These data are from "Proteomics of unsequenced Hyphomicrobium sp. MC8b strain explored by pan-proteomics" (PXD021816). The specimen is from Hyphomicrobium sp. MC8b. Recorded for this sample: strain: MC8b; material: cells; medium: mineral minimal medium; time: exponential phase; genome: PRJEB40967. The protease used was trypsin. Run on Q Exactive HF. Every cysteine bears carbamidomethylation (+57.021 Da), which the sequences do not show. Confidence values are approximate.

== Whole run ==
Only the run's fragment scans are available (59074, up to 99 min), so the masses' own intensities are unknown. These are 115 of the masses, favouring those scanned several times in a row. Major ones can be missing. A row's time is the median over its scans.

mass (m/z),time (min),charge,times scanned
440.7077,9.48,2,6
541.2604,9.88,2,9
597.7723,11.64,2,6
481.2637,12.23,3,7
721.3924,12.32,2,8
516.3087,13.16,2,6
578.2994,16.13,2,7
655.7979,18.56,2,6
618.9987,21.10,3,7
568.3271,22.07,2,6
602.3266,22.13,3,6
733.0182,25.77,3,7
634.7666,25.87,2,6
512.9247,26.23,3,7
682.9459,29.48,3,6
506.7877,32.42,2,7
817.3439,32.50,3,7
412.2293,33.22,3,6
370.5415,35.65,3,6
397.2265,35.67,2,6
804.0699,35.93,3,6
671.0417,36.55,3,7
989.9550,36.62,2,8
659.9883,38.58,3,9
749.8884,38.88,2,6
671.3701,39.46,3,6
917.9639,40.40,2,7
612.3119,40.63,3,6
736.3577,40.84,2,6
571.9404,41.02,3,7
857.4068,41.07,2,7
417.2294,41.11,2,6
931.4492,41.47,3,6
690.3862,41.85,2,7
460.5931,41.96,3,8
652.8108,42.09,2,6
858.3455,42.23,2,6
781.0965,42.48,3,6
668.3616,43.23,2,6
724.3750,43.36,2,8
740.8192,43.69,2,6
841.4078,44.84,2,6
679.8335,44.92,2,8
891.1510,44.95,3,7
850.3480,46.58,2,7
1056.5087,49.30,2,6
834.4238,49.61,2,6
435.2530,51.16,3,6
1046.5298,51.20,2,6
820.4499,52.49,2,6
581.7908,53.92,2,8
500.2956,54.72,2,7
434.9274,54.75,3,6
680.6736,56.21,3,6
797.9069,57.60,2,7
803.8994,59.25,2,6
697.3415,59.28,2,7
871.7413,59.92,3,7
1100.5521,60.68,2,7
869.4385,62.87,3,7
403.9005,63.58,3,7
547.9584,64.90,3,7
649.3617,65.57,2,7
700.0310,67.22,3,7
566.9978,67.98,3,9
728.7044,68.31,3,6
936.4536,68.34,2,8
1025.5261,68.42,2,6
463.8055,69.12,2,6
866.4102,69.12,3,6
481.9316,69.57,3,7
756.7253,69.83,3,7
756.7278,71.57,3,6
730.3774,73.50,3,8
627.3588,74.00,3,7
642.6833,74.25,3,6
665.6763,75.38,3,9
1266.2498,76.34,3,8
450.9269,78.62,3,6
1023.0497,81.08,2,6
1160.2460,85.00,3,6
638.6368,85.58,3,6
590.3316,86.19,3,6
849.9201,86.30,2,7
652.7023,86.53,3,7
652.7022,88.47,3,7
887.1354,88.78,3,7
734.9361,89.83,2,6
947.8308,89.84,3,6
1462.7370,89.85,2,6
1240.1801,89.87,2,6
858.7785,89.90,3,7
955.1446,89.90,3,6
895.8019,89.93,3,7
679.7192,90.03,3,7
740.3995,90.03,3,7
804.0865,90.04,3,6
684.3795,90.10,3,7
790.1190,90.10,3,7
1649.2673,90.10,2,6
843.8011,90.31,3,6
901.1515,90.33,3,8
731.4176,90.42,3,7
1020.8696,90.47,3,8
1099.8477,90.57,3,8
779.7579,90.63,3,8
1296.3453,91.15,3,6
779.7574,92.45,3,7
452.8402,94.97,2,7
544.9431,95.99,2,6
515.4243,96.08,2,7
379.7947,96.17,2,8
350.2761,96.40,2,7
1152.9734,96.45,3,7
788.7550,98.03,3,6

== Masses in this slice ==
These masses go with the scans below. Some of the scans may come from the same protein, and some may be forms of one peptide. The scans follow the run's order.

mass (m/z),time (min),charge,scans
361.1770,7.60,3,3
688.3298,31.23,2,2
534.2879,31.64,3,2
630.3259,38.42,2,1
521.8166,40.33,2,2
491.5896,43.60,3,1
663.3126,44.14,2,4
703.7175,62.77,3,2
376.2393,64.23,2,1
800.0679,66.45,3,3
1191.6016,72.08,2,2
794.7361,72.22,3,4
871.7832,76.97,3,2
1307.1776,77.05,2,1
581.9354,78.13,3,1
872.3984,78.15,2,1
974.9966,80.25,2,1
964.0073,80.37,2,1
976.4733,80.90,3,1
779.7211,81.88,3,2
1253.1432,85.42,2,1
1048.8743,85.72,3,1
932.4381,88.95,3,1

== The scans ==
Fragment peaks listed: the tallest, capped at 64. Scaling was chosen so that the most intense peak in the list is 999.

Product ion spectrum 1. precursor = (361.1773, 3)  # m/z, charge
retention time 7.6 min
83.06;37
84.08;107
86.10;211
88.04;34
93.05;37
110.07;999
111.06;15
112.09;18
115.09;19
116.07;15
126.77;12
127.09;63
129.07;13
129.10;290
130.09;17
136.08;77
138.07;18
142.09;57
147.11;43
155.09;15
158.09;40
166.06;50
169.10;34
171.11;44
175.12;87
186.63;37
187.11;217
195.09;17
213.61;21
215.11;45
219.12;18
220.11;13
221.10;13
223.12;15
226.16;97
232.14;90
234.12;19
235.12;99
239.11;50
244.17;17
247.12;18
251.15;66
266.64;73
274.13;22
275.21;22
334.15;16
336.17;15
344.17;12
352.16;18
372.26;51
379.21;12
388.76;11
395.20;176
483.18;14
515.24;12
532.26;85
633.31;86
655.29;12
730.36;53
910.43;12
What each peak is: 175.12 is y1 +R, 232.14 is y2 +G, 395.20 is y3 +Y, 532.26 is y4 +H, 266.64 is y4++, 633.31 is y5 +T, 730.36 is y6 +P, 352.16 is b3 +DVH, 344.17 is b6++ +PTH, 158.09 is y1-NH3, 215.11 is y2-NH3, 515.24 is y4-NH3, 334.15 is b3-H2O, 88.04 is a1, 187.11 is a2, 221.10 is int(TH-H2O), 235.12 is int(HP), 239.11 is int(TH), 336.17 is int(HPT), 110.07 is imm H, 112.09 is imm R-NH3, 136.08 is imm Y
Interpretation: DVHPTHYGR
Certainty: 99%

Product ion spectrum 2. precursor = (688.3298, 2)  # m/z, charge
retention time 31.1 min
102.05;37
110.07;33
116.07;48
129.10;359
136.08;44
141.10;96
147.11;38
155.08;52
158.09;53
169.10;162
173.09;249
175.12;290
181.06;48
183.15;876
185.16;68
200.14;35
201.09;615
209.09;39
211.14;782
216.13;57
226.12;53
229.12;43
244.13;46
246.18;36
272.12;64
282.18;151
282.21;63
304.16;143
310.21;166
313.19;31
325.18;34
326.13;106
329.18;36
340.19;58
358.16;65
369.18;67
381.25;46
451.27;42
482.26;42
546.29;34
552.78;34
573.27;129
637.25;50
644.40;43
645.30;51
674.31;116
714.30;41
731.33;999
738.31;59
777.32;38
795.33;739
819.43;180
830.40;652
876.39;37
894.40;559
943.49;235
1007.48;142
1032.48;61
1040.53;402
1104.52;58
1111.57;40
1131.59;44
What each peak is: 175.12 is y1 +R, 304.16 is y2 +E, 738.31 is y6, 795.33 is y7 +G, 894.40 is y8 +V, 1007.48 is y9 +L, 1104.52 is y10 +P, 201.09 is b2 +AE, 272.12 is b3 +A, 369.18 is b4 +P, 482.26 is b5 +L, 158.09 is y1-NH3, 573.27 is y5-CH4SO, 674.31 is y6-CH4SO, 731.33 is y7-CH4SO, 777.32 is y7-H2O, 830.40 is y8-CH4SO, 876.39 is y8-H2O, 943.49 is y9-CH4SO, 1040.53 is y10-CH4SO, 1111.57 is y11-CH4SO, 173.09 is a2, 244.13 is a3, 282.18 is int(APL), 310.21 is int(PLV), 381.25 is int(APLV), 102.05 is imm E
Interpretation: AEAPLVGTGM(ox)EER
Certainty: 99%

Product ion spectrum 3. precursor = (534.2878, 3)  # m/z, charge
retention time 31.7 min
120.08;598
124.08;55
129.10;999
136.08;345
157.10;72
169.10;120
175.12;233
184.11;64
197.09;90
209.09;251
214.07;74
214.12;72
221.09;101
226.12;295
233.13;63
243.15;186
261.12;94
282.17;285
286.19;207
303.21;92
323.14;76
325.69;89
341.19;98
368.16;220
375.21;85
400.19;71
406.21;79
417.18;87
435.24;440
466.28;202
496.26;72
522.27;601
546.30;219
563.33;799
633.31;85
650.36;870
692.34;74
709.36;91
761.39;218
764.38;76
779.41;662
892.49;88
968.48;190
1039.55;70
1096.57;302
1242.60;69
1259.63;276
What each peak is: 303.21 is y2 +RK, 466.28 is y3 +Y, 563.33 is y4 +P, 282.17 is y4++, 650.36 is y5 +S, 325.69 is y5++, 779.41 is y6 +E, 892.49 is y7 +I, 1039.55 is y8 +F, 1096.57 is y9 +G, 1259.63 is y10 +Y, 214.12 is b2 +VN, 709.36 is b6, 129.10 is y1-H2O, 286.19 is y2-NH3, 546.30 is y4-NH3, 761.39 is y6-H2O, 1242.60 is y10-NH3, 197.09 is b2-NH3, 692.34 is b6-NH3, 221.09 is int(YG), 233.13 is int(PY-CO), 243.15 is int(NK), 261.12 is int(PY), 368.16 is int(YGF), 406.21 is int(NKY), 496.26 is int(KYGF), 120.08 is imm F, 136.08 is imm Y
Interpretation: VNKYGFIESPYRK
Certainty: 99%

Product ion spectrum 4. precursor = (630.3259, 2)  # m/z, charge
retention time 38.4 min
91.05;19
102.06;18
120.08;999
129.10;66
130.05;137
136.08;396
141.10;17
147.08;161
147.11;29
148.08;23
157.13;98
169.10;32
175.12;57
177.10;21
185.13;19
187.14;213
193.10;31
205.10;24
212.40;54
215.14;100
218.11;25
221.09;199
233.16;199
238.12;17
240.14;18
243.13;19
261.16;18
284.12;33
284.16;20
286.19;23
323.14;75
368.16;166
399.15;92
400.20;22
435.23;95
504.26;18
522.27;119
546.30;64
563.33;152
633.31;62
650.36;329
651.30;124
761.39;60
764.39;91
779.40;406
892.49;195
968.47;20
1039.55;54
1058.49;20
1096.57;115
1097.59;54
Relative to scan 3, the neutral mass is about 341.20 Da lighter. Recurring here: that scan's y4, y5, y6, y7, y8 and y9. Shifted by that mass: that scan's b6 to 368.16 (b3 here).
What each peak is: 147.11 is y1 +K, 563.33 is y4 +PYR, 650.36 is y5 +S, 779.40 is y6 +E, 892.49 is y7 +I, 1039.55 is y8 +F, 1096.57 is y9 +G, 221.09 is b2 +YG, 368.16 is b3 +F, 129.10 is y1-H2O, 286.19 is y2-NH3, 546.30 is y4-NH3, 761.39 is y6-H2O, 193.10 is a2, 177.10 is int(GF-CO), 205.10 is int(GF), 215.14 is int(IE-CO), 233.16 is int(FI-CO), 243.13 is int(IE), 261.16 is int(FI), 504.26 is int(SPYR), 102.06 is imm E, 120.08 is imm F, 136.08 is imm Y
Interpretation: YGFIESPYRK
Certainty: 99%

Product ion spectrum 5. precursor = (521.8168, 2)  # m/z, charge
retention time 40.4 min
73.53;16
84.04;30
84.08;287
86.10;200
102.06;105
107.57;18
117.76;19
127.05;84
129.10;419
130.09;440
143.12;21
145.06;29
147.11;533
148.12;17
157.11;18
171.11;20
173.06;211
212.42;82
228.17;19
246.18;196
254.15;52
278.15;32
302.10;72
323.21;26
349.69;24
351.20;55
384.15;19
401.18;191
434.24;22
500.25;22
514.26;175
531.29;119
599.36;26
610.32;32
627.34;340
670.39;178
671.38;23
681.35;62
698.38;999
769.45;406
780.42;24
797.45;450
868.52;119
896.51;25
What each peak is: 147.11 is y1 +K, 246.18 is y2 +V, 401.18 is b3 +RED, 514.26 is b4 +I, 627.34 is b5 +L, 698.38 is b6 +A, 349.69 is b6++, 797.45 is b7 +V, 896.51 is b8 +V, 129.10 is y1-H2O, 130.09 is y1-NH3, 228.17 is y2-H2O, 868.52 is y8-H2O, 384.15 is b3-NH3, 610.32 is b5-NH3, 681.35 is b6-NH3, 780.42 is b7-NH3, 670.39 is a6, 769.45 is a7, 143.12 is int(AV-CO), 171.11 is int(AV), 84.04 is imm E-H2O, 84.08 is imm K-NH3, 86.10 is imm L/I, 102.06 is imm E, 148.12 is y1 isotope
Interpretation: REDILAVVK
Certainty: 99%

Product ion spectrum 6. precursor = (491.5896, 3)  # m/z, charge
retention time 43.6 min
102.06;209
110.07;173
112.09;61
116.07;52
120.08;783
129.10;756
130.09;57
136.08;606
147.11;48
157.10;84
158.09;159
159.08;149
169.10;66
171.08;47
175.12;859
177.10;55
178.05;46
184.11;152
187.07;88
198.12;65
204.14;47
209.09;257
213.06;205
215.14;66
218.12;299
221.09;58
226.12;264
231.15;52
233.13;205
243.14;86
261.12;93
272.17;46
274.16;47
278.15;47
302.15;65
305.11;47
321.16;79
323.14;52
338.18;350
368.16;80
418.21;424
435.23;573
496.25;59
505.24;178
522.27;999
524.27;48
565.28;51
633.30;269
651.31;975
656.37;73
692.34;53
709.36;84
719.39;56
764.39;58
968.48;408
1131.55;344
Compared with scan 3, this peptide measures about 128.09 Da lighter. Shared peaks include scan 3's b6. Moved by the same mass, divided by the ion's charge: scan 3's y2 to 175.12 (y1 here), y3 to 338.18 (y2 here), y4 to 435.23 (y3 here), y4++ to 218.12 (y3++ here), y5 to 522.27 (y4 here).
What each peak is: 175.12 is y1 +R, 338.18 is y2 +Y, 435.23 is y3 +P, 218.12 is y3++, 522.27 is y4 +S, 651.31 is y5 +E, 764.39 is y6 +I, 968.48 is y8 +GF, 1131.55 is y9 +Y, 709.36 is b6, 158.09 is y1-NH3, 321.16 is y2-NH3, 418.21 is y3-NH3, 505.24 is y4-NH3, 633.30 is y5-H2O, 692.34 is b6-NH3, 221.09 is int(YG), 233.13 is int(PY-CO), 243.14 is int(NK), 261.12 is int(PY), 368.16 is int(YGF), 496.25 is int(KYGF), 102.06 is imm E, 112.09 is imm R-NH3, 120.08 is imm F, 136.08 is imm Y
Interpretation: VNKYGFIESPYR
Certainty: 99%

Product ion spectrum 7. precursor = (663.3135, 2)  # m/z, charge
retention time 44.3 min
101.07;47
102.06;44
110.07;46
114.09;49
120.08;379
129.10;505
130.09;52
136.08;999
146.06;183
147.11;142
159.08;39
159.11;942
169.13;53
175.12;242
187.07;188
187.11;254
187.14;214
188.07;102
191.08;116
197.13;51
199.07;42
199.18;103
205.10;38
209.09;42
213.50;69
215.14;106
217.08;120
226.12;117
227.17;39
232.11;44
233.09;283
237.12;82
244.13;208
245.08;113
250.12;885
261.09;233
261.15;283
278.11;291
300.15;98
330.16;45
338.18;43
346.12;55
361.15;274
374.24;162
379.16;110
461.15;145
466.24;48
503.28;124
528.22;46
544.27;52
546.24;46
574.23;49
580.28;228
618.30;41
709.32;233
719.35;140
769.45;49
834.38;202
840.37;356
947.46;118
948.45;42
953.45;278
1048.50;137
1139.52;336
What each peak is: 175.12 is y1 +R, 338.18 is y2 +Y, 466.24 is y3 +Q, 580.28 is y4 +N, 709.32 is y5 +E, 840.37 is y6 +M, 953.45 is y7 +L, 1139.52 is y9 +GE, 187.11 is b2 +SV, 244.13 is b3 +G, 226.12 is b3-H2O, 159.11 is a2, 300.15 is int(GEL), 101.07 is imm Q, 102.06 is imm E, 136.08 is imm Y
Interpretation: SVGELMENQYR
Certainty: 99%

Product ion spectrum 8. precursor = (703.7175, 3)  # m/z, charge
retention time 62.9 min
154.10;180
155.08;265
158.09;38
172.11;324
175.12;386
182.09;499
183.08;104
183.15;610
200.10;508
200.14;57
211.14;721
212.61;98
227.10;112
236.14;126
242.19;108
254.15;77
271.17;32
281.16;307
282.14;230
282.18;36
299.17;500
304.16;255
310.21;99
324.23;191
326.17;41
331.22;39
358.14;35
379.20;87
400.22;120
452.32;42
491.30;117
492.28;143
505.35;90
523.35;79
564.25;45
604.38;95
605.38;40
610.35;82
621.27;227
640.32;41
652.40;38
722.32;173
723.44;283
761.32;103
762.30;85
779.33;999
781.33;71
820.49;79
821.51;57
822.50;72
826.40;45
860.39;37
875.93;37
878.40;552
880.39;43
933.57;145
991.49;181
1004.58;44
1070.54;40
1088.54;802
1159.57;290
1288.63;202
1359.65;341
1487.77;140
What each peak is: 175.12 is y1 +R, 304.16 is y2 +E, 564.25 is y4 +ME, 621.27 is y5 +G, 722.32 is y6 +T, 779.33 is y7 +G, 878.40 is y8 +V, 991.49 is y9 +L, 1088.54 is y10 +P, 1159.57 is y11 +A, 1288.63 is y12 +E, 1359.65 is y13 +A, 200.10 is b2 +QA, 299.17 is b3 +V, 158.09 is y1-NH3, 761.32 is y7-H2O, 762.30 is y7-NH3, 860.39 is y8-H2O, 1070.54 is y10-H2O, 182.09 is b2-H2O, 183.08 is b2-NH3, 281.16 is b3-H2O, 282.14 is b3-NH3, 379.20 is b4-NH3, 491.30 is b5-H2O, 492.28 is b5-NH3, 604.38 is b6-H2O, 1004.58 is b10-NH3, 172.11 is a2, 271.17 is a3, 183.15 is int(PL-CO), 200.14 is int(KA), 211.14 is int(PL), 242.19 is int(IK), 310.21 is int(VPL), 324.23 is int(PLI), 400.22 is int(KAEA), 452.32 is int(PLIK), 652.40 is int(PLIKAE)
Interpretation: QAVPLIKAEAPLVGTGMEER
Certainty: 99%

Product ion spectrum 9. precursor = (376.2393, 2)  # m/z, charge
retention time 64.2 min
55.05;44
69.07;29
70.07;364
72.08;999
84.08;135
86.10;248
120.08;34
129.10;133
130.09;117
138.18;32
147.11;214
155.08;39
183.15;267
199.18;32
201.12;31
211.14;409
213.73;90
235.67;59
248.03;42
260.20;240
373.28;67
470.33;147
What each peak is: 147.11 is y1 +K, 260.20 is y2 +I, 373.28 is y3 +L, 470.33 is y4 +P, 235.67 is y4++, 129.10 is y1-H2O, 130.09 is y1-NH3, 155.08 is a2, 183.15 is int(PL-CO), 211.14 is int(PL), 70.07 is imm P, 72.08 is imm V, 84.08 is imm K-NH3, 86.10 is imm L/I
Interpretation: (pyro)-QAVPLIK
Certainty: 98%

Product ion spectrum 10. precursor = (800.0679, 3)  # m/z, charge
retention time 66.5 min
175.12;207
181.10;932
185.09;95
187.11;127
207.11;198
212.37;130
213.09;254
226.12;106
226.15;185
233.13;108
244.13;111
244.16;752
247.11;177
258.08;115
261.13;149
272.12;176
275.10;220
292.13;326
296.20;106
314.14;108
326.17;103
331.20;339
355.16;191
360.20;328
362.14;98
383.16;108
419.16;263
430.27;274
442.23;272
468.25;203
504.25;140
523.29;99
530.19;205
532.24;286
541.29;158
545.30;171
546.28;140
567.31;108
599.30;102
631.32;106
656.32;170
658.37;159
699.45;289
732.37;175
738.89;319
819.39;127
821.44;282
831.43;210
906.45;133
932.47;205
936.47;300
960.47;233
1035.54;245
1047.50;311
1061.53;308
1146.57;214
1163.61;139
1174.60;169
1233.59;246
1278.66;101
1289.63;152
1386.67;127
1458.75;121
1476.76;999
What each peak is: 244.16 is y2 +PK, 331.20 is y3 +S, 430.27 is y4 +V, 545.30 is y5 +D, 658.37 is y6 +I, 821.44 is y7 +Y, 936.47 is y8 +D, 1035.54 is y9 +V, 1163.61 is y10 +K, 1278.66 is y11 +D, 1476.76 is y13 +PT, 738.89 is y13++, 292.13 is b2 +YQ, 226.15 is y2-H2O, 631.32 is y11-NH3++, 1458.75 is y13-H2O, 275.10 is b2-NH3, 272.12 is int(GDV), 314.14 is int(PTD), 360.20 is int(VM(ox)L), 362.14 is int(DVM(ox)), 419.16 is int(GDVM(ox)), 656.32 is int(PTDKVD)
Interpretation: YQGDVM(ox)LVPTDKVDYIDVSPK
Certainty: 99%

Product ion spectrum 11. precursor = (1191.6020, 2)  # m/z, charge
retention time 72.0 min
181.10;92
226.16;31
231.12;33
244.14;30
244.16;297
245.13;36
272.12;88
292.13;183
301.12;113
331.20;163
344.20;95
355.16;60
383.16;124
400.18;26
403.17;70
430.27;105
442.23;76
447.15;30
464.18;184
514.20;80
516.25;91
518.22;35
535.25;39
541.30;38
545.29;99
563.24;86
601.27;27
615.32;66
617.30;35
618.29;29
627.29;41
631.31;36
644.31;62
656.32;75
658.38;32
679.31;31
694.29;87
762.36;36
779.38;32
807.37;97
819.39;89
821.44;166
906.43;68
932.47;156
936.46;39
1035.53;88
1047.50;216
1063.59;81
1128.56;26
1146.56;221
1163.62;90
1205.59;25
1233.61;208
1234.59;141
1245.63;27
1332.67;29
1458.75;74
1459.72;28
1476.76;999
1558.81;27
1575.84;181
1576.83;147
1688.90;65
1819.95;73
Against scan 10, this peptide measures about 15.99 Da lighter. Shared peaks include scan 10's y4, y5, y6, y7, y8, y9, y10 and y13.
What each peak is: 244.16 is y2 +PK, 331.20 is y3 +S, 430.27 is y4 +V, 545.29 is y5 +D, 658.38 is y6 +I, 821.44 is y7 +Y, 936.46 is y8 +D, 1035.53 is y9 +V, 1163.62 is y10 +K, 1476.76 is y13 +PTD, 1575.84 is y14 +V, 1688.90 is y15 +L, 1819.95 is y16 +M, 292.13 is b2 +YQ, 464.18 is b4 +GD, 563.24 is b5 +V, 694.29 is b6 +M, 807.37 is b7 +L, 906.43 is b8 +V, 226.16 is y2-H2O, 631.31 is y11-NH3++, 1458.75 is y13-H2O, 1459.72 is y13-NH3, 1558.81 is y14-NH3, 447.15 is b4-NH3, 535.25 is a5, 231.12 is int(VM), 245.13 is int(ML), 272.12 is int(GDV), 301.12 is int(QGD), 344.20 is int(VML), 400.18 is int(QGDV), 403.17 is int(GDVM), 442.23 is int(PTDK), 541.30 is int(PTDKV), 656.32 is int(PTDKVD)
Interpretation: YQGDVMLVPTDKVDYIDVSPK
Certainty: 99%

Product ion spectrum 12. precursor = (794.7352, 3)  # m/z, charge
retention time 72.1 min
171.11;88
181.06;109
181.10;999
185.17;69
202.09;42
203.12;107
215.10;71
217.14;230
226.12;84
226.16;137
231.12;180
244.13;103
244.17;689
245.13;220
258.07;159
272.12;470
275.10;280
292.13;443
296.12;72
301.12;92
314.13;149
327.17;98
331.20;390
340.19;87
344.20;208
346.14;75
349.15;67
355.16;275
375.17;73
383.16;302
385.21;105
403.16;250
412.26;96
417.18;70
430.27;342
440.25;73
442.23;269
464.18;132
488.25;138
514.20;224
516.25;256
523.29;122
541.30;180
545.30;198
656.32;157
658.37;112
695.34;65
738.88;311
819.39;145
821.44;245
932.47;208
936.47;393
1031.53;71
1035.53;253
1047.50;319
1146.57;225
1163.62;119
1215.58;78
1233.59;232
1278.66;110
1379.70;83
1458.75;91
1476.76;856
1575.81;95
Same neutral mass as scan 11, at another charge and at about the same time. The peaks in common include that scan's y5, y6, y7, y8, y9, y10, y13 and y14.
What each peak is: 244.17 is y2 +PK, 331.20 is y3 +S, 430.27 is y4 +V, 545.30 is y5 +D, 658.37 is y6 +I, 821.44 is y7 +Y, 936.47 is y8 +D, 1035.53 is y9 +V, 1163.62 is y10 +K, 1278.66 is y11 +D, 1379.70 is y12 +T, 1476.76 is y13 +P, 738.88 is y13++, 1575.81 is y14 +V, 292.13 is b2 +YQ, 349.15 is b3 +G, 464.18 is b4 +D, 226.16 is y2-H2O, 412.26 is y4-H2O, 1458.75 is y13-H2O, 275.10 is b2-NH3, 203.12 is int(VM-CO), 215.10 is int(DV), 217.14 is int(ML-CO), 231.12 is int(VM), 244.13 is int(DK), 245.13 is int(ML), 272.12 is int(GDV), 296.12 is int(PTD-H2O), 301.12 is int(QGD), 314.13 is int(PTD), 344.20 is int(VML), 346.14 is int(DVM), 403.16 is int(GDVM), 442.23 is int(PTDK), 541.30 is int(PTDKV), 656.32 is int(PTDKVD)
Interpretation: YQGDVMLVPTDKVDYIDVSPK
Certainty: 99%

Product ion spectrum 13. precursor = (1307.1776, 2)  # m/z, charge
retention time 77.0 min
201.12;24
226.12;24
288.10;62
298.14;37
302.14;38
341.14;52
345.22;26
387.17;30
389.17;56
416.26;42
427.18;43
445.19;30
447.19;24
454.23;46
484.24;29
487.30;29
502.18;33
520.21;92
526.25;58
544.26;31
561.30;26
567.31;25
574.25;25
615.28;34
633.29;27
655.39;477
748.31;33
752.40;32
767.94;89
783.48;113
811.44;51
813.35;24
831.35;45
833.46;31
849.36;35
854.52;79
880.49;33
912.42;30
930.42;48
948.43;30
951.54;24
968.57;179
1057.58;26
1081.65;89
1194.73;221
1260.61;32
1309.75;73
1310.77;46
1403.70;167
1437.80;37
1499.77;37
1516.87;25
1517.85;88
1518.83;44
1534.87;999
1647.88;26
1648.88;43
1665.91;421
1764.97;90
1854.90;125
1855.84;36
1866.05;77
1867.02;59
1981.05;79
What each peak is: 345.22 is y3 +AVR, 416.26 is y4 +A, 487.30 is y5 +A, 655.39 is y7 +PA, 783.48 is y8 +K, 854.52 is y9 +A, 968.57 is y10 +N, 1081.65 is y11 +I, 1194.73 is y12 +L, 1309.75 is y13 +D, 1437.80 is y14 +Q, 1534.87 is y15 +P, 767.94 is y15++, 1665.91 is y16 +M, 833.46 is y16++, 1764.97 is y17 +V, 1866.05 is y18 +T, 1981.05 is y19 +D, 520.21 is b5, 633.29 is b6 +I, 748.31 is b7 +D, 849.36 is b8 +T, 948.43 is b9 +V, 951.54 is y10-NH3, 1516.87 is y15-H2O, 1517.85 is y15-NH3, 1647.88 is y16-H2O, 1648.88 is y16-NH3, 288.10 is b3-H2O, 387.17 is b4-H2O, 615.28 is b6-H2O, 831.35 is b8-H2O, 930.42 is b9-H2O, 201.12 is int(TV), 226.12 is int(PQ), 302.14 is int(SVD), 341.14 is int(PQD), 389.17 is int(SSVD), 445.19 is int(DIDT), 447.19 is int(DTVM), 454.23 is int(PQDL), 567.31 is int(PQDLI)
Interpretation: MSSVDIDTVMPQDLINAKPAAAAVR
Certainty: 99%

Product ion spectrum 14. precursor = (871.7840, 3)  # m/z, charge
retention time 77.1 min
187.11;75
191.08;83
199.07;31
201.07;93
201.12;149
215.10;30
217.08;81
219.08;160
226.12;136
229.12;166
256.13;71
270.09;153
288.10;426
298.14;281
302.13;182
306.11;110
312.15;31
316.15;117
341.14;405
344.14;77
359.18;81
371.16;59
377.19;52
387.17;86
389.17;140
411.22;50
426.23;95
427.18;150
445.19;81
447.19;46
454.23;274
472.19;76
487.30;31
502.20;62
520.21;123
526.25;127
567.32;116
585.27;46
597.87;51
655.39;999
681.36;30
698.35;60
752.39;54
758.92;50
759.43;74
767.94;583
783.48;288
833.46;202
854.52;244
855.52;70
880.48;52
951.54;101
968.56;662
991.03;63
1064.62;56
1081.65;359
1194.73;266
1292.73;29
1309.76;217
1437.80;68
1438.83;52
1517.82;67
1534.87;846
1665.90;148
Same neutral mass as scan 13, at another charge and at about the same time. Shared peaks include scan 13's y11, y12, y13, y14, y15, y15++, y16 and y16++.
What each peak is: 487.30 is y5, 655.39 is y7 +PA, 783.48 is y8 +K, 854.52 is y9 +A, 968.56 is y10 +N, 1081.65 is y11 +I, 1194.73 is y12 +L, 597.87 is y12++, 1309.76 is y13 +D, 1437.80 is y14 +Q, 1534.87 is y15 +P, 767.94 is y15++, 1665.90 is y16 +M, 833.46 is y16++, 991.03 is y19++ +DTV, 219.08 is b2 +MS, 306.11 is b3 +S, 520.21 is b5 +VD, 951.54 is y10-NH3, 1064.62 is y11-NH3, 1292.73 is y13-NH3, 1517.82 is y15-NH3, 758.92 is y15-H2O++, 759.43 is y15-NH3++, 201.07 is b2-H2O, 288.10 is b3-H2O, 387.17 is b4-H2O, 502.20 is b5-H2O, 191.08 is a2, 187.11 is int(SV), 199.07 is int(DT-H2O), 201.12 is int(TV), 215.10 is int(VD), 217.08 is int(DT), 226.12 is int(PQ), 229.12 is int(DI), 298.14 is int(DTV-H2O), 302.13 is int(SVD), 316.15 is int(DTV), 341.14 is int(PQD), 344.14 is int(DID), 389.17 is int(SSVD), 445.19 is int(DIDT), 447.19 is int(DTVM), 454.23 is int(PQDL), 472.19 is int(MPQD), 681.36 is int(PQDLIN)
Interpretation: MSSVDIDTVMPQDLINAKPAAAAVR
Certainty: 99%

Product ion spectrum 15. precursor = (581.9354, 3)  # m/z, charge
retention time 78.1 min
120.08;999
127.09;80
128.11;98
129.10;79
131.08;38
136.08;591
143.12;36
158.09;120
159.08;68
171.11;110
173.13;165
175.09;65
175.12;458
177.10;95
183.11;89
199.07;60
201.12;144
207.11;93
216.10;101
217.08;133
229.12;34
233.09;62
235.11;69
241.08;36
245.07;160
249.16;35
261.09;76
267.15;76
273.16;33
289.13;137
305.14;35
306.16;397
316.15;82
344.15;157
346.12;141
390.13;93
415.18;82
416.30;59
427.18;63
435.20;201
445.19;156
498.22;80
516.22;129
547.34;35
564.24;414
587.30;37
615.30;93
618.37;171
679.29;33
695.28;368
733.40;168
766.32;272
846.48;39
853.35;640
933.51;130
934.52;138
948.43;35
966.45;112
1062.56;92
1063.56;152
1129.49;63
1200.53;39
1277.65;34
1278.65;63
What each peak is: 175.12 is y1 +R, 306.16 is y2 +M, 435.20 is y3 +E, 564.24 is y4 +E, 695.28 is y5 +M, 766.32 is y6 +A, 853.35 is y7 +S, 427.18 is y7++, 966.45 is y8 +L, 1129.49 is y9 +Y, 1200.53 is y10 +A, 201.12 is b2 +VT, 316.15 is b3 +D, 445.19 is b4 +E, 615.30 is b6 +VA, 158.09 is y1-NH3, 289.13 is y2-NH3, 948.43 is y8-H2O, 183.11 is b2-H2O, 173.13 is a2, 587.30 is a6, 131.08 is int(SA-CO), 159.08 is int(SA), 199.07 is int(TD-H2O), 207.11 is int(AY-CO), 217.08 is int(TD), 229.12 is int(EV), 233.09 is int(ME-CO), 235.11 is int(AY), 245.07 is int(DE), 261.09 is int(ME), 344.15 is int(DEV), 346.12 is int(TDE), 390.13 is int(MEE), 415.18 is int(DEVA), 136.08 is imm Y
Interpretation: VTDEVAYLSAMEEMR
Certainty: 99%
Looks chimeric with: LGFFSQESLDAMIKR [z=3] - 171.11 is b2, 416.30 is y3, 547.34 is y4, 618.37 is y5, 733.40 is y6, 846.48 is y7, 933.51 is y8, 1062.56 is y9, 1277.65 is y11

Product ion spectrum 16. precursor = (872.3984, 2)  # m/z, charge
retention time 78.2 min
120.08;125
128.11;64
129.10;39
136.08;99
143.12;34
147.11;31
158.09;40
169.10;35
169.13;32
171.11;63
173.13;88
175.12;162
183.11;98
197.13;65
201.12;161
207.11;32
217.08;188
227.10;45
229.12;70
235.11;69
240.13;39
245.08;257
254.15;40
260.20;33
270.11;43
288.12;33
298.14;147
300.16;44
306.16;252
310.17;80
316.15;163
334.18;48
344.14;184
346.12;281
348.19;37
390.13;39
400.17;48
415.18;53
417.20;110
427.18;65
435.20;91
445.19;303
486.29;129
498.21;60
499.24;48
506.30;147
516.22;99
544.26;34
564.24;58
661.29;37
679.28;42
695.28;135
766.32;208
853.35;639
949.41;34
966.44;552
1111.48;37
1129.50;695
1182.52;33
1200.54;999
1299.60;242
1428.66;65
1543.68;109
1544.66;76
Same neutral mass as scan 15, in a different charge state and at about the same time. The peaks in common include that scan's y4, y5, y6, y7, y7++, y8, y9 and y10.
What each peak is: 175.12 is y1 +R, 306.16 is y2 +M, 435.20 is y3 +E, 564.24 is y4 +E, 695.28 is y5 +M, 766.32 is y6 +A, 853.35 is y7 +S, 427.18 is y7++, 966.44 is y8 +L, 1129.50 is y9 +Y, 1200.54 is y10 +A, 1299.60 is y11 +V, 1428.66 is y12 +E, 1543.68 is y13 +D, 201.12 is b2 +VT, 316.15 is b3 +D, 445.19 is b4 +E, 544.26 is b5 +V, 158.09 is y1-NH3, 949.41 is y8-NH3, 1111.48 is y9-H2O, 1182.52 is y10-H2O, 183.11 is b2-H2O, 298.14 is b3-H2O, 173.13 is a2, 143.12 is int(VA-CO), 171.11 is int(VA), 207.11 is int(AY-CO), 217.08 is int(TD), 229.12 is int(EV), 235.11 is int(AY), 245.08 is int(DE), 300.16 is int(EVA), 334.18 is int(VAY), 344.14 is int(DEV), 346.12 is int(TDE), 348.19 is int(AYL), 390.13 is int(MEE), 415.18 is int(DEVA), 136.08 is imm Y
Interpretation: VTDEVAYLSAMEEMR
Certainty: 99%

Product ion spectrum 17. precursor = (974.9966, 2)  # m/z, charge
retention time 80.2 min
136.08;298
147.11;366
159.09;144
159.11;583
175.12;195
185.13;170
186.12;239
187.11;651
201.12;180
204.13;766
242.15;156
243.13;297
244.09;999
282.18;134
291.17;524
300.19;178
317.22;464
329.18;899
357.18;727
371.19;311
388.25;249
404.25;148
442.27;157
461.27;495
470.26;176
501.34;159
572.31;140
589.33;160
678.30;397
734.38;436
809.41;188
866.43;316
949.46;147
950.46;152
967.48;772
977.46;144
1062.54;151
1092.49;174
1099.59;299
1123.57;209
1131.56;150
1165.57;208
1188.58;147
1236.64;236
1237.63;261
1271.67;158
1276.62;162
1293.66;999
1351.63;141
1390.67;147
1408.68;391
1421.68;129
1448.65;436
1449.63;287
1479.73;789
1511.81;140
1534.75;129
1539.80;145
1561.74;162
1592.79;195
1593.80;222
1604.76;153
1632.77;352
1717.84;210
What each peak is: 147.11 is y1 +K, 204.13 is y2 +G, 317.22 is y3 +L, 388.25 is y4 +A, 501.34 is y5 +L, 1236.64 is y12, 1293.66 is y13 +G, 1408.68 is y14 +D, 1479.73 is y15 +A, 244.09 is b3 +AGD, 357.18 is b4 +I, 470.26 is b5 +I, 1448.65 is b15, 1561.74 is b16 +L, 1632.77 is b17 +A, 186.12 is y2-H2O, 187.11 is y2-NH3, 300.19 is y3-NH3, 1390.67 is y14-H2O, 329.18 is a4, 442.27 is a5, 185.13 is int(IA), 242.15 is int(ALG), 243.13 is int(EL)
Interpretation: AGDIIADGPSTELGELALGK, carrying a sodium ion in place of a proton (+21.982 Da) at an undetermined site
Certainty: 90%

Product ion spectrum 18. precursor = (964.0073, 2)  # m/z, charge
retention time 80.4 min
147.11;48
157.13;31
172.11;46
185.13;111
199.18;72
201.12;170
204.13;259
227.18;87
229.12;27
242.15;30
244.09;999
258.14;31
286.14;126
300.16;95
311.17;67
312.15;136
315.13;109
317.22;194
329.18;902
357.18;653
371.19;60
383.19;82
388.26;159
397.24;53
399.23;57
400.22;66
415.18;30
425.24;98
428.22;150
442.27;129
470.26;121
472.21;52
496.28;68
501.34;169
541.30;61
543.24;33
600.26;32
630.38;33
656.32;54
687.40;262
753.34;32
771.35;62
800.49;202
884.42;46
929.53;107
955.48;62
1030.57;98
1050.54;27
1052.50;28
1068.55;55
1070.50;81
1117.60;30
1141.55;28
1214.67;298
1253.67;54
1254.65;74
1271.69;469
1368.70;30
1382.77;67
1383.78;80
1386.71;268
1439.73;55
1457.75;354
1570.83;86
Against scan 17, the neutral mass is about 21.98 Da lighter. Shared peaks include scan 17's b3, b4, b5, y1, y2, y3, y4 and y5. Shifted by that mass: scan 17's y12 to 1214.67, y13 to 1271.69, y14 to 1386.71, y15 to 1457.75.
What each peak is: 147.11 is y1 +K, 204.13 is y2 +G, 317.22 is y3 +L, 388.26 is y4 +A, 501.34 is y5 +L, 630.38 is y6 +E, 687.40 is y7 +G, 800.49 is y8 +L, 929.53 is y9 +E, 1117.60 is y11 +ST, 1214.67 is y12 +P, 1271.69 is y13 +G, 1386.71 is y14 +D, 1457.75 is y15 +A, 1570.83 is y16 +I, 244.09 is b3 +AGD, 357.18 is b4 +I, 470.26 is b5 +I, 541.30 is b6 +A, 656.32 is b7 +D, 1253.67 is y13-H2O, 1254.65 is y13-NH3, 1368.70 is y14-H2O, 1439.73 is y15-H2O, 329.18 is a4, 442.27 is a5, 157.13 is int(IA-CO), 185.13 is int(IA), 199.18 is int(II-CO), 201.12 is int(DI-CO), 227.18 is int(II), 229.12 is int(DI), 242.15 is int(ALG), 286.14 is int(GDI), 300.16 is int(IAD), 371.19 is int(GELA), 399.23 is int(GDII), 415.18 is int(PSTE)
Interpretation: AGDIIADGPSTELGELALGK
Certainty: 99%

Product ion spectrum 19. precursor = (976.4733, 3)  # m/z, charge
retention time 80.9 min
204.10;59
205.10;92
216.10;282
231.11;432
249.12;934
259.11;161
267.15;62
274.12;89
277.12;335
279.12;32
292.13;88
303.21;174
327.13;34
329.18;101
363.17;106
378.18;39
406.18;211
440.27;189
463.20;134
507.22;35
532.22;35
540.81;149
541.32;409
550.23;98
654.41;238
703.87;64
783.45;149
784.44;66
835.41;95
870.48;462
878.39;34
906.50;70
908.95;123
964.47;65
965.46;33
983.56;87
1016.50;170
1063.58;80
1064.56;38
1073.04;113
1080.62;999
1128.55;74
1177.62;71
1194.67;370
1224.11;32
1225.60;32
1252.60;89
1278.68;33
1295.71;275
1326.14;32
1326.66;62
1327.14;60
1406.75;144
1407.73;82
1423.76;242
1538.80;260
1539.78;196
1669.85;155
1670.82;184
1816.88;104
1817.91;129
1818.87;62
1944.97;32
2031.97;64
What each peak is: 303.21 is y2 +KR, 440.27 is y3 +H, 541.32 is y4 +T, 654.41 is y5 +I, 783.45 is y6 +E, 870.48 is y7 +S, 983.56 is y8 +L, 1080.62 is y9 +P, 540.81 is y9++, 1194.67 is y10 +N, 1295.71 is y11 +T, 1423.76 is y12 +Q, 1538.80 is y13 +D, 1669.85 is y14 +M, 835.41 is y14++, 1816.88 is y15 +F, 908.95 is y15++, 1944.97 is y16 +Q, 2031.97 is y17 +S, 1016.50 is y17++, 1073.04 is y18++ +L, 1224.11 is y21++ +SSQ, 1252.60 is y22++ +G, 1326.14 is y23++ +F, 277.12 is b2 +EF, 1063.58 is y9-NH3, 1177.62 is y10-NH3, 1278.68 is y11-NH3, 1406.75 is y12-NH3, 703.87 is y12-NH3++, 964.47 is y16-NH3++, 1128.55 is y19-NH3++, 259.11 is b2-H2O, 406.18 is b3-H2O, 463.20 is b4-H2O, 550.23 is b5-H2O, 878.39 is b8-H2O, 965.46 is b9-H2O, 249.12 is a2, 205.10 is int(FG), 216.10 is int(SQ), 274.12 is int(FGS-H2O), 279.12 is int(FM), 292.13 is int(FGS), 329.18 is int(SQL), 363.17 is int(SQF)
Interpretation: EFFGSSQLSQFMDQTNPLSEITHKR
Certainty: 99%

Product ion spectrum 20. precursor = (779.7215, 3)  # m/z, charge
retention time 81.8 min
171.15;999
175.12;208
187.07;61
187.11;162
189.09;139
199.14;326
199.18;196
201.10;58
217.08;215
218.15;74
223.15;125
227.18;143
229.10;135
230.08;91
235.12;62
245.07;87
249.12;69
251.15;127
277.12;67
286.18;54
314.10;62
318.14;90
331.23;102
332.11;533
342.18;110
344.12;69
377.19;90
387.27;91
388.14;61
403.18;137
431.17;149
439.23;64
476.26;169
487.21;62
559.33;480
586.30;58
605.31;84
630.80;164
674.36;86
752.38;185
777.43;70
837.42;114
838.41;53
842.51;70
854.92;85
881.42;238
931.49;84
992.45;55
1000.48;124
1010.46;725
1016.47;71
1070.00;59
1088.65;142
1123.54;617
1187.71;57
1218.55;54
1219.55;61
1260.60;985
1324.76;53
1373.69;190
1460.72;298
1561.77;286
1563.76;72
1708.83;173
What each peak is: 175.12 is y1 +R, 377.19 is y3 +MA, 476.26 is y4 +V, 605.31 is y5 +E, 752.38 is y6 +F, 881.42 is y7 +E, 1010.46 is y8 +E, 1123.54 is y9 +I, 1260.60 is y10 +H, 630.80 is y10++, 1373.69 is y11 +I, 1460.72 is y12 +S, 1561.77 is y13 +T, 1708.83 is y14 +F, 854.92 is y14++, 1070.00 is y18++, 199.14 is b2 +VV, 286.18 is b3 +S, 992.45 is y8-H2O, 171.15 is a2, 187.11 is int(VS), 189.09 is int(TS), 217.08 is int(SE), 223.15 is int(IH-CO), 245.07 is int(ED), 249.12 is int(FT), 251.15 is int(IH), 277.12 is int(EF), 314.10 is int(SED-H2O), 332.11 is int(SED), 431.17 is int(VSED), 439.23 is int(TSIH)
Interpretation: VVSEDVFTSIHIEEFEVMAR
Certainty: 99%

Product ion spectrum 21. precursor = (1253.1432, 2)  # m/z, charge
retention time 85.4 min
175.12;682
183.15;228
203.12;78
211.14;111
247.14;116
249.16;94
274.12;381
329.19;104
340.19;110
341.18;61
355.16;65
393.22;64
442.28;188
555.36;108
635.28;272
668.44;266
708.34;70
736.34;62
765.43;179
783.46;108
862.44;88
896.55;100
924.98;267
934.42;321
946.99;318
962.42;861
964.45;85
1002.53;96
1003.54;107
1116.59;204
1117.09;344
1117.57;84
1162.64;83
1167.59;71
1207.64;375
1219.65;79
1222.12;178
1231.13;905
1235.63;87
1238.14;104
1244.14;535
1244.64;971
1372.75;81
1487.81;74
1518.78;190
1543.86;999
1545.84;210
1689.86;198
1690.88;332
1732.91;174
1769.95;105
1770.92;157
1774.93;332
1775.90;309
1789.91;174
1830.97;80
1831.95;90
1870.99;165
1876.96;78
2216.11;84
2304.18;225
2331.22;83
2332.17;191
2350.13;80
What each peak is: 175.12 is y1 +R, 393.22 is y3 +FA, 765.43 is y7, 1543.86 is y15, 1769.95 is y17 +PE, 1870.99 is y18 +T, 1116.59 is y21++ +PIE(na), 274.12 is b2 +IC, 635.28 is b5 +PIE(na), 962.42 is b8 +TPE, 862.44 is y8-NH3, 1372.75 is y13-NH3, 1244.14 is parent-H2O++, 1244.64 is parent-NH3++, 183.15 is int(PI-CO), 211.14 is int(PI), 1117.09 is y21++ isotope
Interpretation: ICPIETPEGPNIGLINSLATFAR and a sodium ion in place of a proton (+21.982 Da), position not fixed by the fragments
Certainty: 40%
Alternatives: another sequence or form (prob. 60%)

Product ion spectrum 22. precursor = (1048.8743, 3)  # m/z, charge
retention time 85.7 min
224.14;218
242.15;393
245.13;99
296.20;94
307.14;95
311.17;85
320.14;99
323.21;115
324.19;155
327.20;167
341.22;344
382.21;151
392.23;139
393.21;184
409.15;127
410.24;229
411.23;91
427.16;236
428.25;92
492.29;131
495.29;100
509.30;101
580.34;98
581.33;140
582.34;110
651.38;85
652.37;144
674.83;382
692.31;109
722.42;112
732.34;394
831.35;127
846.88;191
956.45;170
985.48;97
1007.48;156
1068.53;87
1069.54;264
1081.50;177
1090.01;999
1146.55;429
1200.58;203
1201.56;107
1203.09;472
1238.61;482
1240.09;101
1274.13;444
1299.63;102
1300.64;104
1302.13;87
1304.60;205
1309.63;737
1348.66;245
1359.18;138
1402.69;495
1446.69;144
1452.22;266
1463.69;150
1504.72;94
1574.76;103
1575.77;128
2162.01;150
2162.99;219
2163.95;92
What each peak is: 692.31 is y6, 1007.48 is y9 +ALM, 1348.66 is y12 +ANR, 674.83 is y12++, 1463.69 is y13 +D, 732.34 is y13++, 846.88 is y15++ +ND, 1090.01 is y19++, 1146.55 is y20++ +I, 1203.09 is y21++ +L, 1238.61 is y22++ +A, 1274.13 is y23++ +A, 1309.63 is y24++ +A, 1359.18 is y25++ +V, 1402.69 is y26++ +S, 1452.22 is y27++ +V, 242.15 is b2 +QL, 341.22 is b3 +V, 428.25 is b4 +S, 1081.50 is y19-NH3++, 1300.64 is y24-H2O++, 224.14 is b2-H2O, 323.21 is b3-H2O, 324.19 is b3-NH3, 410.24 is b4-H2O, 411.23 is b4-NH3, 509.30 is b5-H2O, 580.34 is b6-H2O, 581.33 is b6-NH3, 651.38 is b7-H2O, 652.37 is b7-NH3, 722.42 is b8-H2O, 245.13 is int(PF), 327.20 is int(AAAL)
Interpretation: QLVSVAAALIPFLENDDANRALMGSNMQR
Certainty: 99%

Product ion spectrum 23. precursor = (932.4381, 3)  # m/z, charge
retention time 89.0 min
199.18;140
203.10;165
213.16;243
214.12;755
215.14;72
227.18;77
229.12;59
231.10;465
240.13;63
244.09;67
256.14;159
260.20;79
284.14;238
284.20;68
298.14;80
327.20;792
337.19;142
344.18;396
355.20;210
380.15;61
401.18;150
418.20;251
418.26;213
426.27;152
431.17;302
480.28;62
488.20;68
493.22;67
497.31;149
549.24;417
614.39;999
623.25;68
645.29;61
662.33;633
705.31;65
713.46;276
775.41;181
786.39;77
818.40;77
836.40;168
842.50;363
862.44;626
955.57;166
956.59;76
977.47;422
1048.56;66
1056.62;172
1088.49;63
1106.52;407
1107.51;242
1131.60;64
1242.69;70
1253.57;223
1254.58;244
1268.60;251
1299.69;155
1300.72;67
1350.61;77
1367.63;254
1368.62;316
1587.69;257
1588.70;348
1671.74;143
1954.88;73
What each peak is: 418.20 is y3 +NER, 549.24 is y4 +M, 662.33 is y5 +L, 775.41 is y6 +I, 862.44 is y7 +S, 977.47 is y8 +D, 1106.52 is y9 +E, 1253.57 is y10 +F, 1367.63 is y11 +N, 1587.69 is y13 +GY, 214.12 is b2 +NV, 327.20 is b3 +L, 426.27 is b4 +V, 497.31 is b5 +A, 401.18 is y3-NH3, 645.29 is y5-NH3, 1088.49 is y9-H2O, 1350.61 is y11-NH3, 480.28 is b5-NH3, 199.18 is int(IL-CO), 213.16 is int(VL), 227.18 is int(IL), 244.09 is int(NE), 256.14 is int(PW-CO), 284.14 is int(PW), 284.20 is int(LVA), 431.17 is int(M(ox)PW), 1254.58 is y10 isotope, 1588.70 is y13 isotope
Interpretation: NVLVAFM(ox)PWMGYNFEDSILMNER as its M+3 isotope
Certainty: 50%
Alternatives: NVLVAFMPWM(ox)GYNFEDSILMNER as its M+3 isotope (prob. 35%); NVLVAFMPW(ox)MGYNFEDSILMNER as its M+3 isotope (prob. 10%)

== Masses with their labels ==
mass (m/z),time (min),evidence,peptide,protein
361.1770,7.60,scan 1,DVHPTHYGR,rpoB
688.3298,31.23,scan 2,AEAPLVGTGM(ox)EER,rpoB
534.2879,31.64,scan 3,VNKYGFIESPYRK,rpoB
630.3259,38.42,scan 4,YGFIESPYRK,rpoB
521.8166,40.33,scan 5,REDILAVVK,rpoB
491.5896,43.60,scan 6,VNKYGFIESPYR,rpoB
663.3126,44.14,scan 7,SVGELMENQYR,rpoB
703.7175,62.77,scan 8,QAVPLIKAEAPLVGTGMEER,rpoB
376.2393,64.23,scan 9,(pyro)-QAVPLIK,rpoB
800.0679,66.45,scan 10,YQGDVM(ox)LVPTDKVDYIDVSPK,rpoB
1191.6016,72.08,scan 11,YQGDVMLVPTDKVDYIDVSPK,rpoB
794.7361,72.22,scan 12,YQGDVMLVPTDKVDYIDVSPK,rpoB
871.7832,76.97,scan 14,MSSVDIDTVMPQDLINAKPAAAAVR,rpoB
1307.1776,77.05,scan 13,MSSVDIDTVMPQDLINAKPAAAAVR,rpoB
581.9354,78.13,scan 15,VTDEVAYLSAMEEMR,rpoB (or a close relative)
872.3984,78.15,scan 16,VTDEVAYLSAMEEMR,rpoB (or a close relative)
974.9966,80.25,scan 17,"AGDIIADGPSTELGELALGK and a sodium ion in place of a proton (+21.982 Da), position not fixed by the fragments",rpoB
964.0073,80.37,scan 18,AGDIIADGPSTELGELALGK,rpoB
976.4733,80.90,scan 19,EFFGSSQLSQFMDQTNPLSEITHKR,rpoB
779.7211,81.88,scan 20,VVSEDVFTSIHIEEFEVMAR,rpoB
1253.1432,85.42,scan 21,"ICPIETPEGPNIGLINSLATFAR and a sodium ion in place of a proton (+21.982 Da), position not fixed by the fragments (only a guess)","rpoB, if the peptide is right"
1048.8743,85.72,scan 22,QLVSVAAALIPFLENDDANRALMGSNMQR,rpoB
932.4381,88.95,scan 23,NVLVAFM(ox)PWMGYNFEDSILMNER as its M+3 isotope (site uncertain),rpoB

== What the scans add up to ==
- Scans 1, 2, 3, 4, 5, 6, 7, 8, 9, 10, 11, 12, 13, 14, 15, 16, 17, 18, 19, 20, 22 and 23: 17 peptides of DNA-directed RNA polymerase subunit beta (rpoB, N0BCF3, Hyphomicrobium denitrificans). These scans cover residues 431-439, 464-474, 488-537, 558-566, 590-602, 608-622, 647-716 and 787-849 of its 1383 residues. 1 of the peptides could also come from a close relative. Scan 21 may belong here too.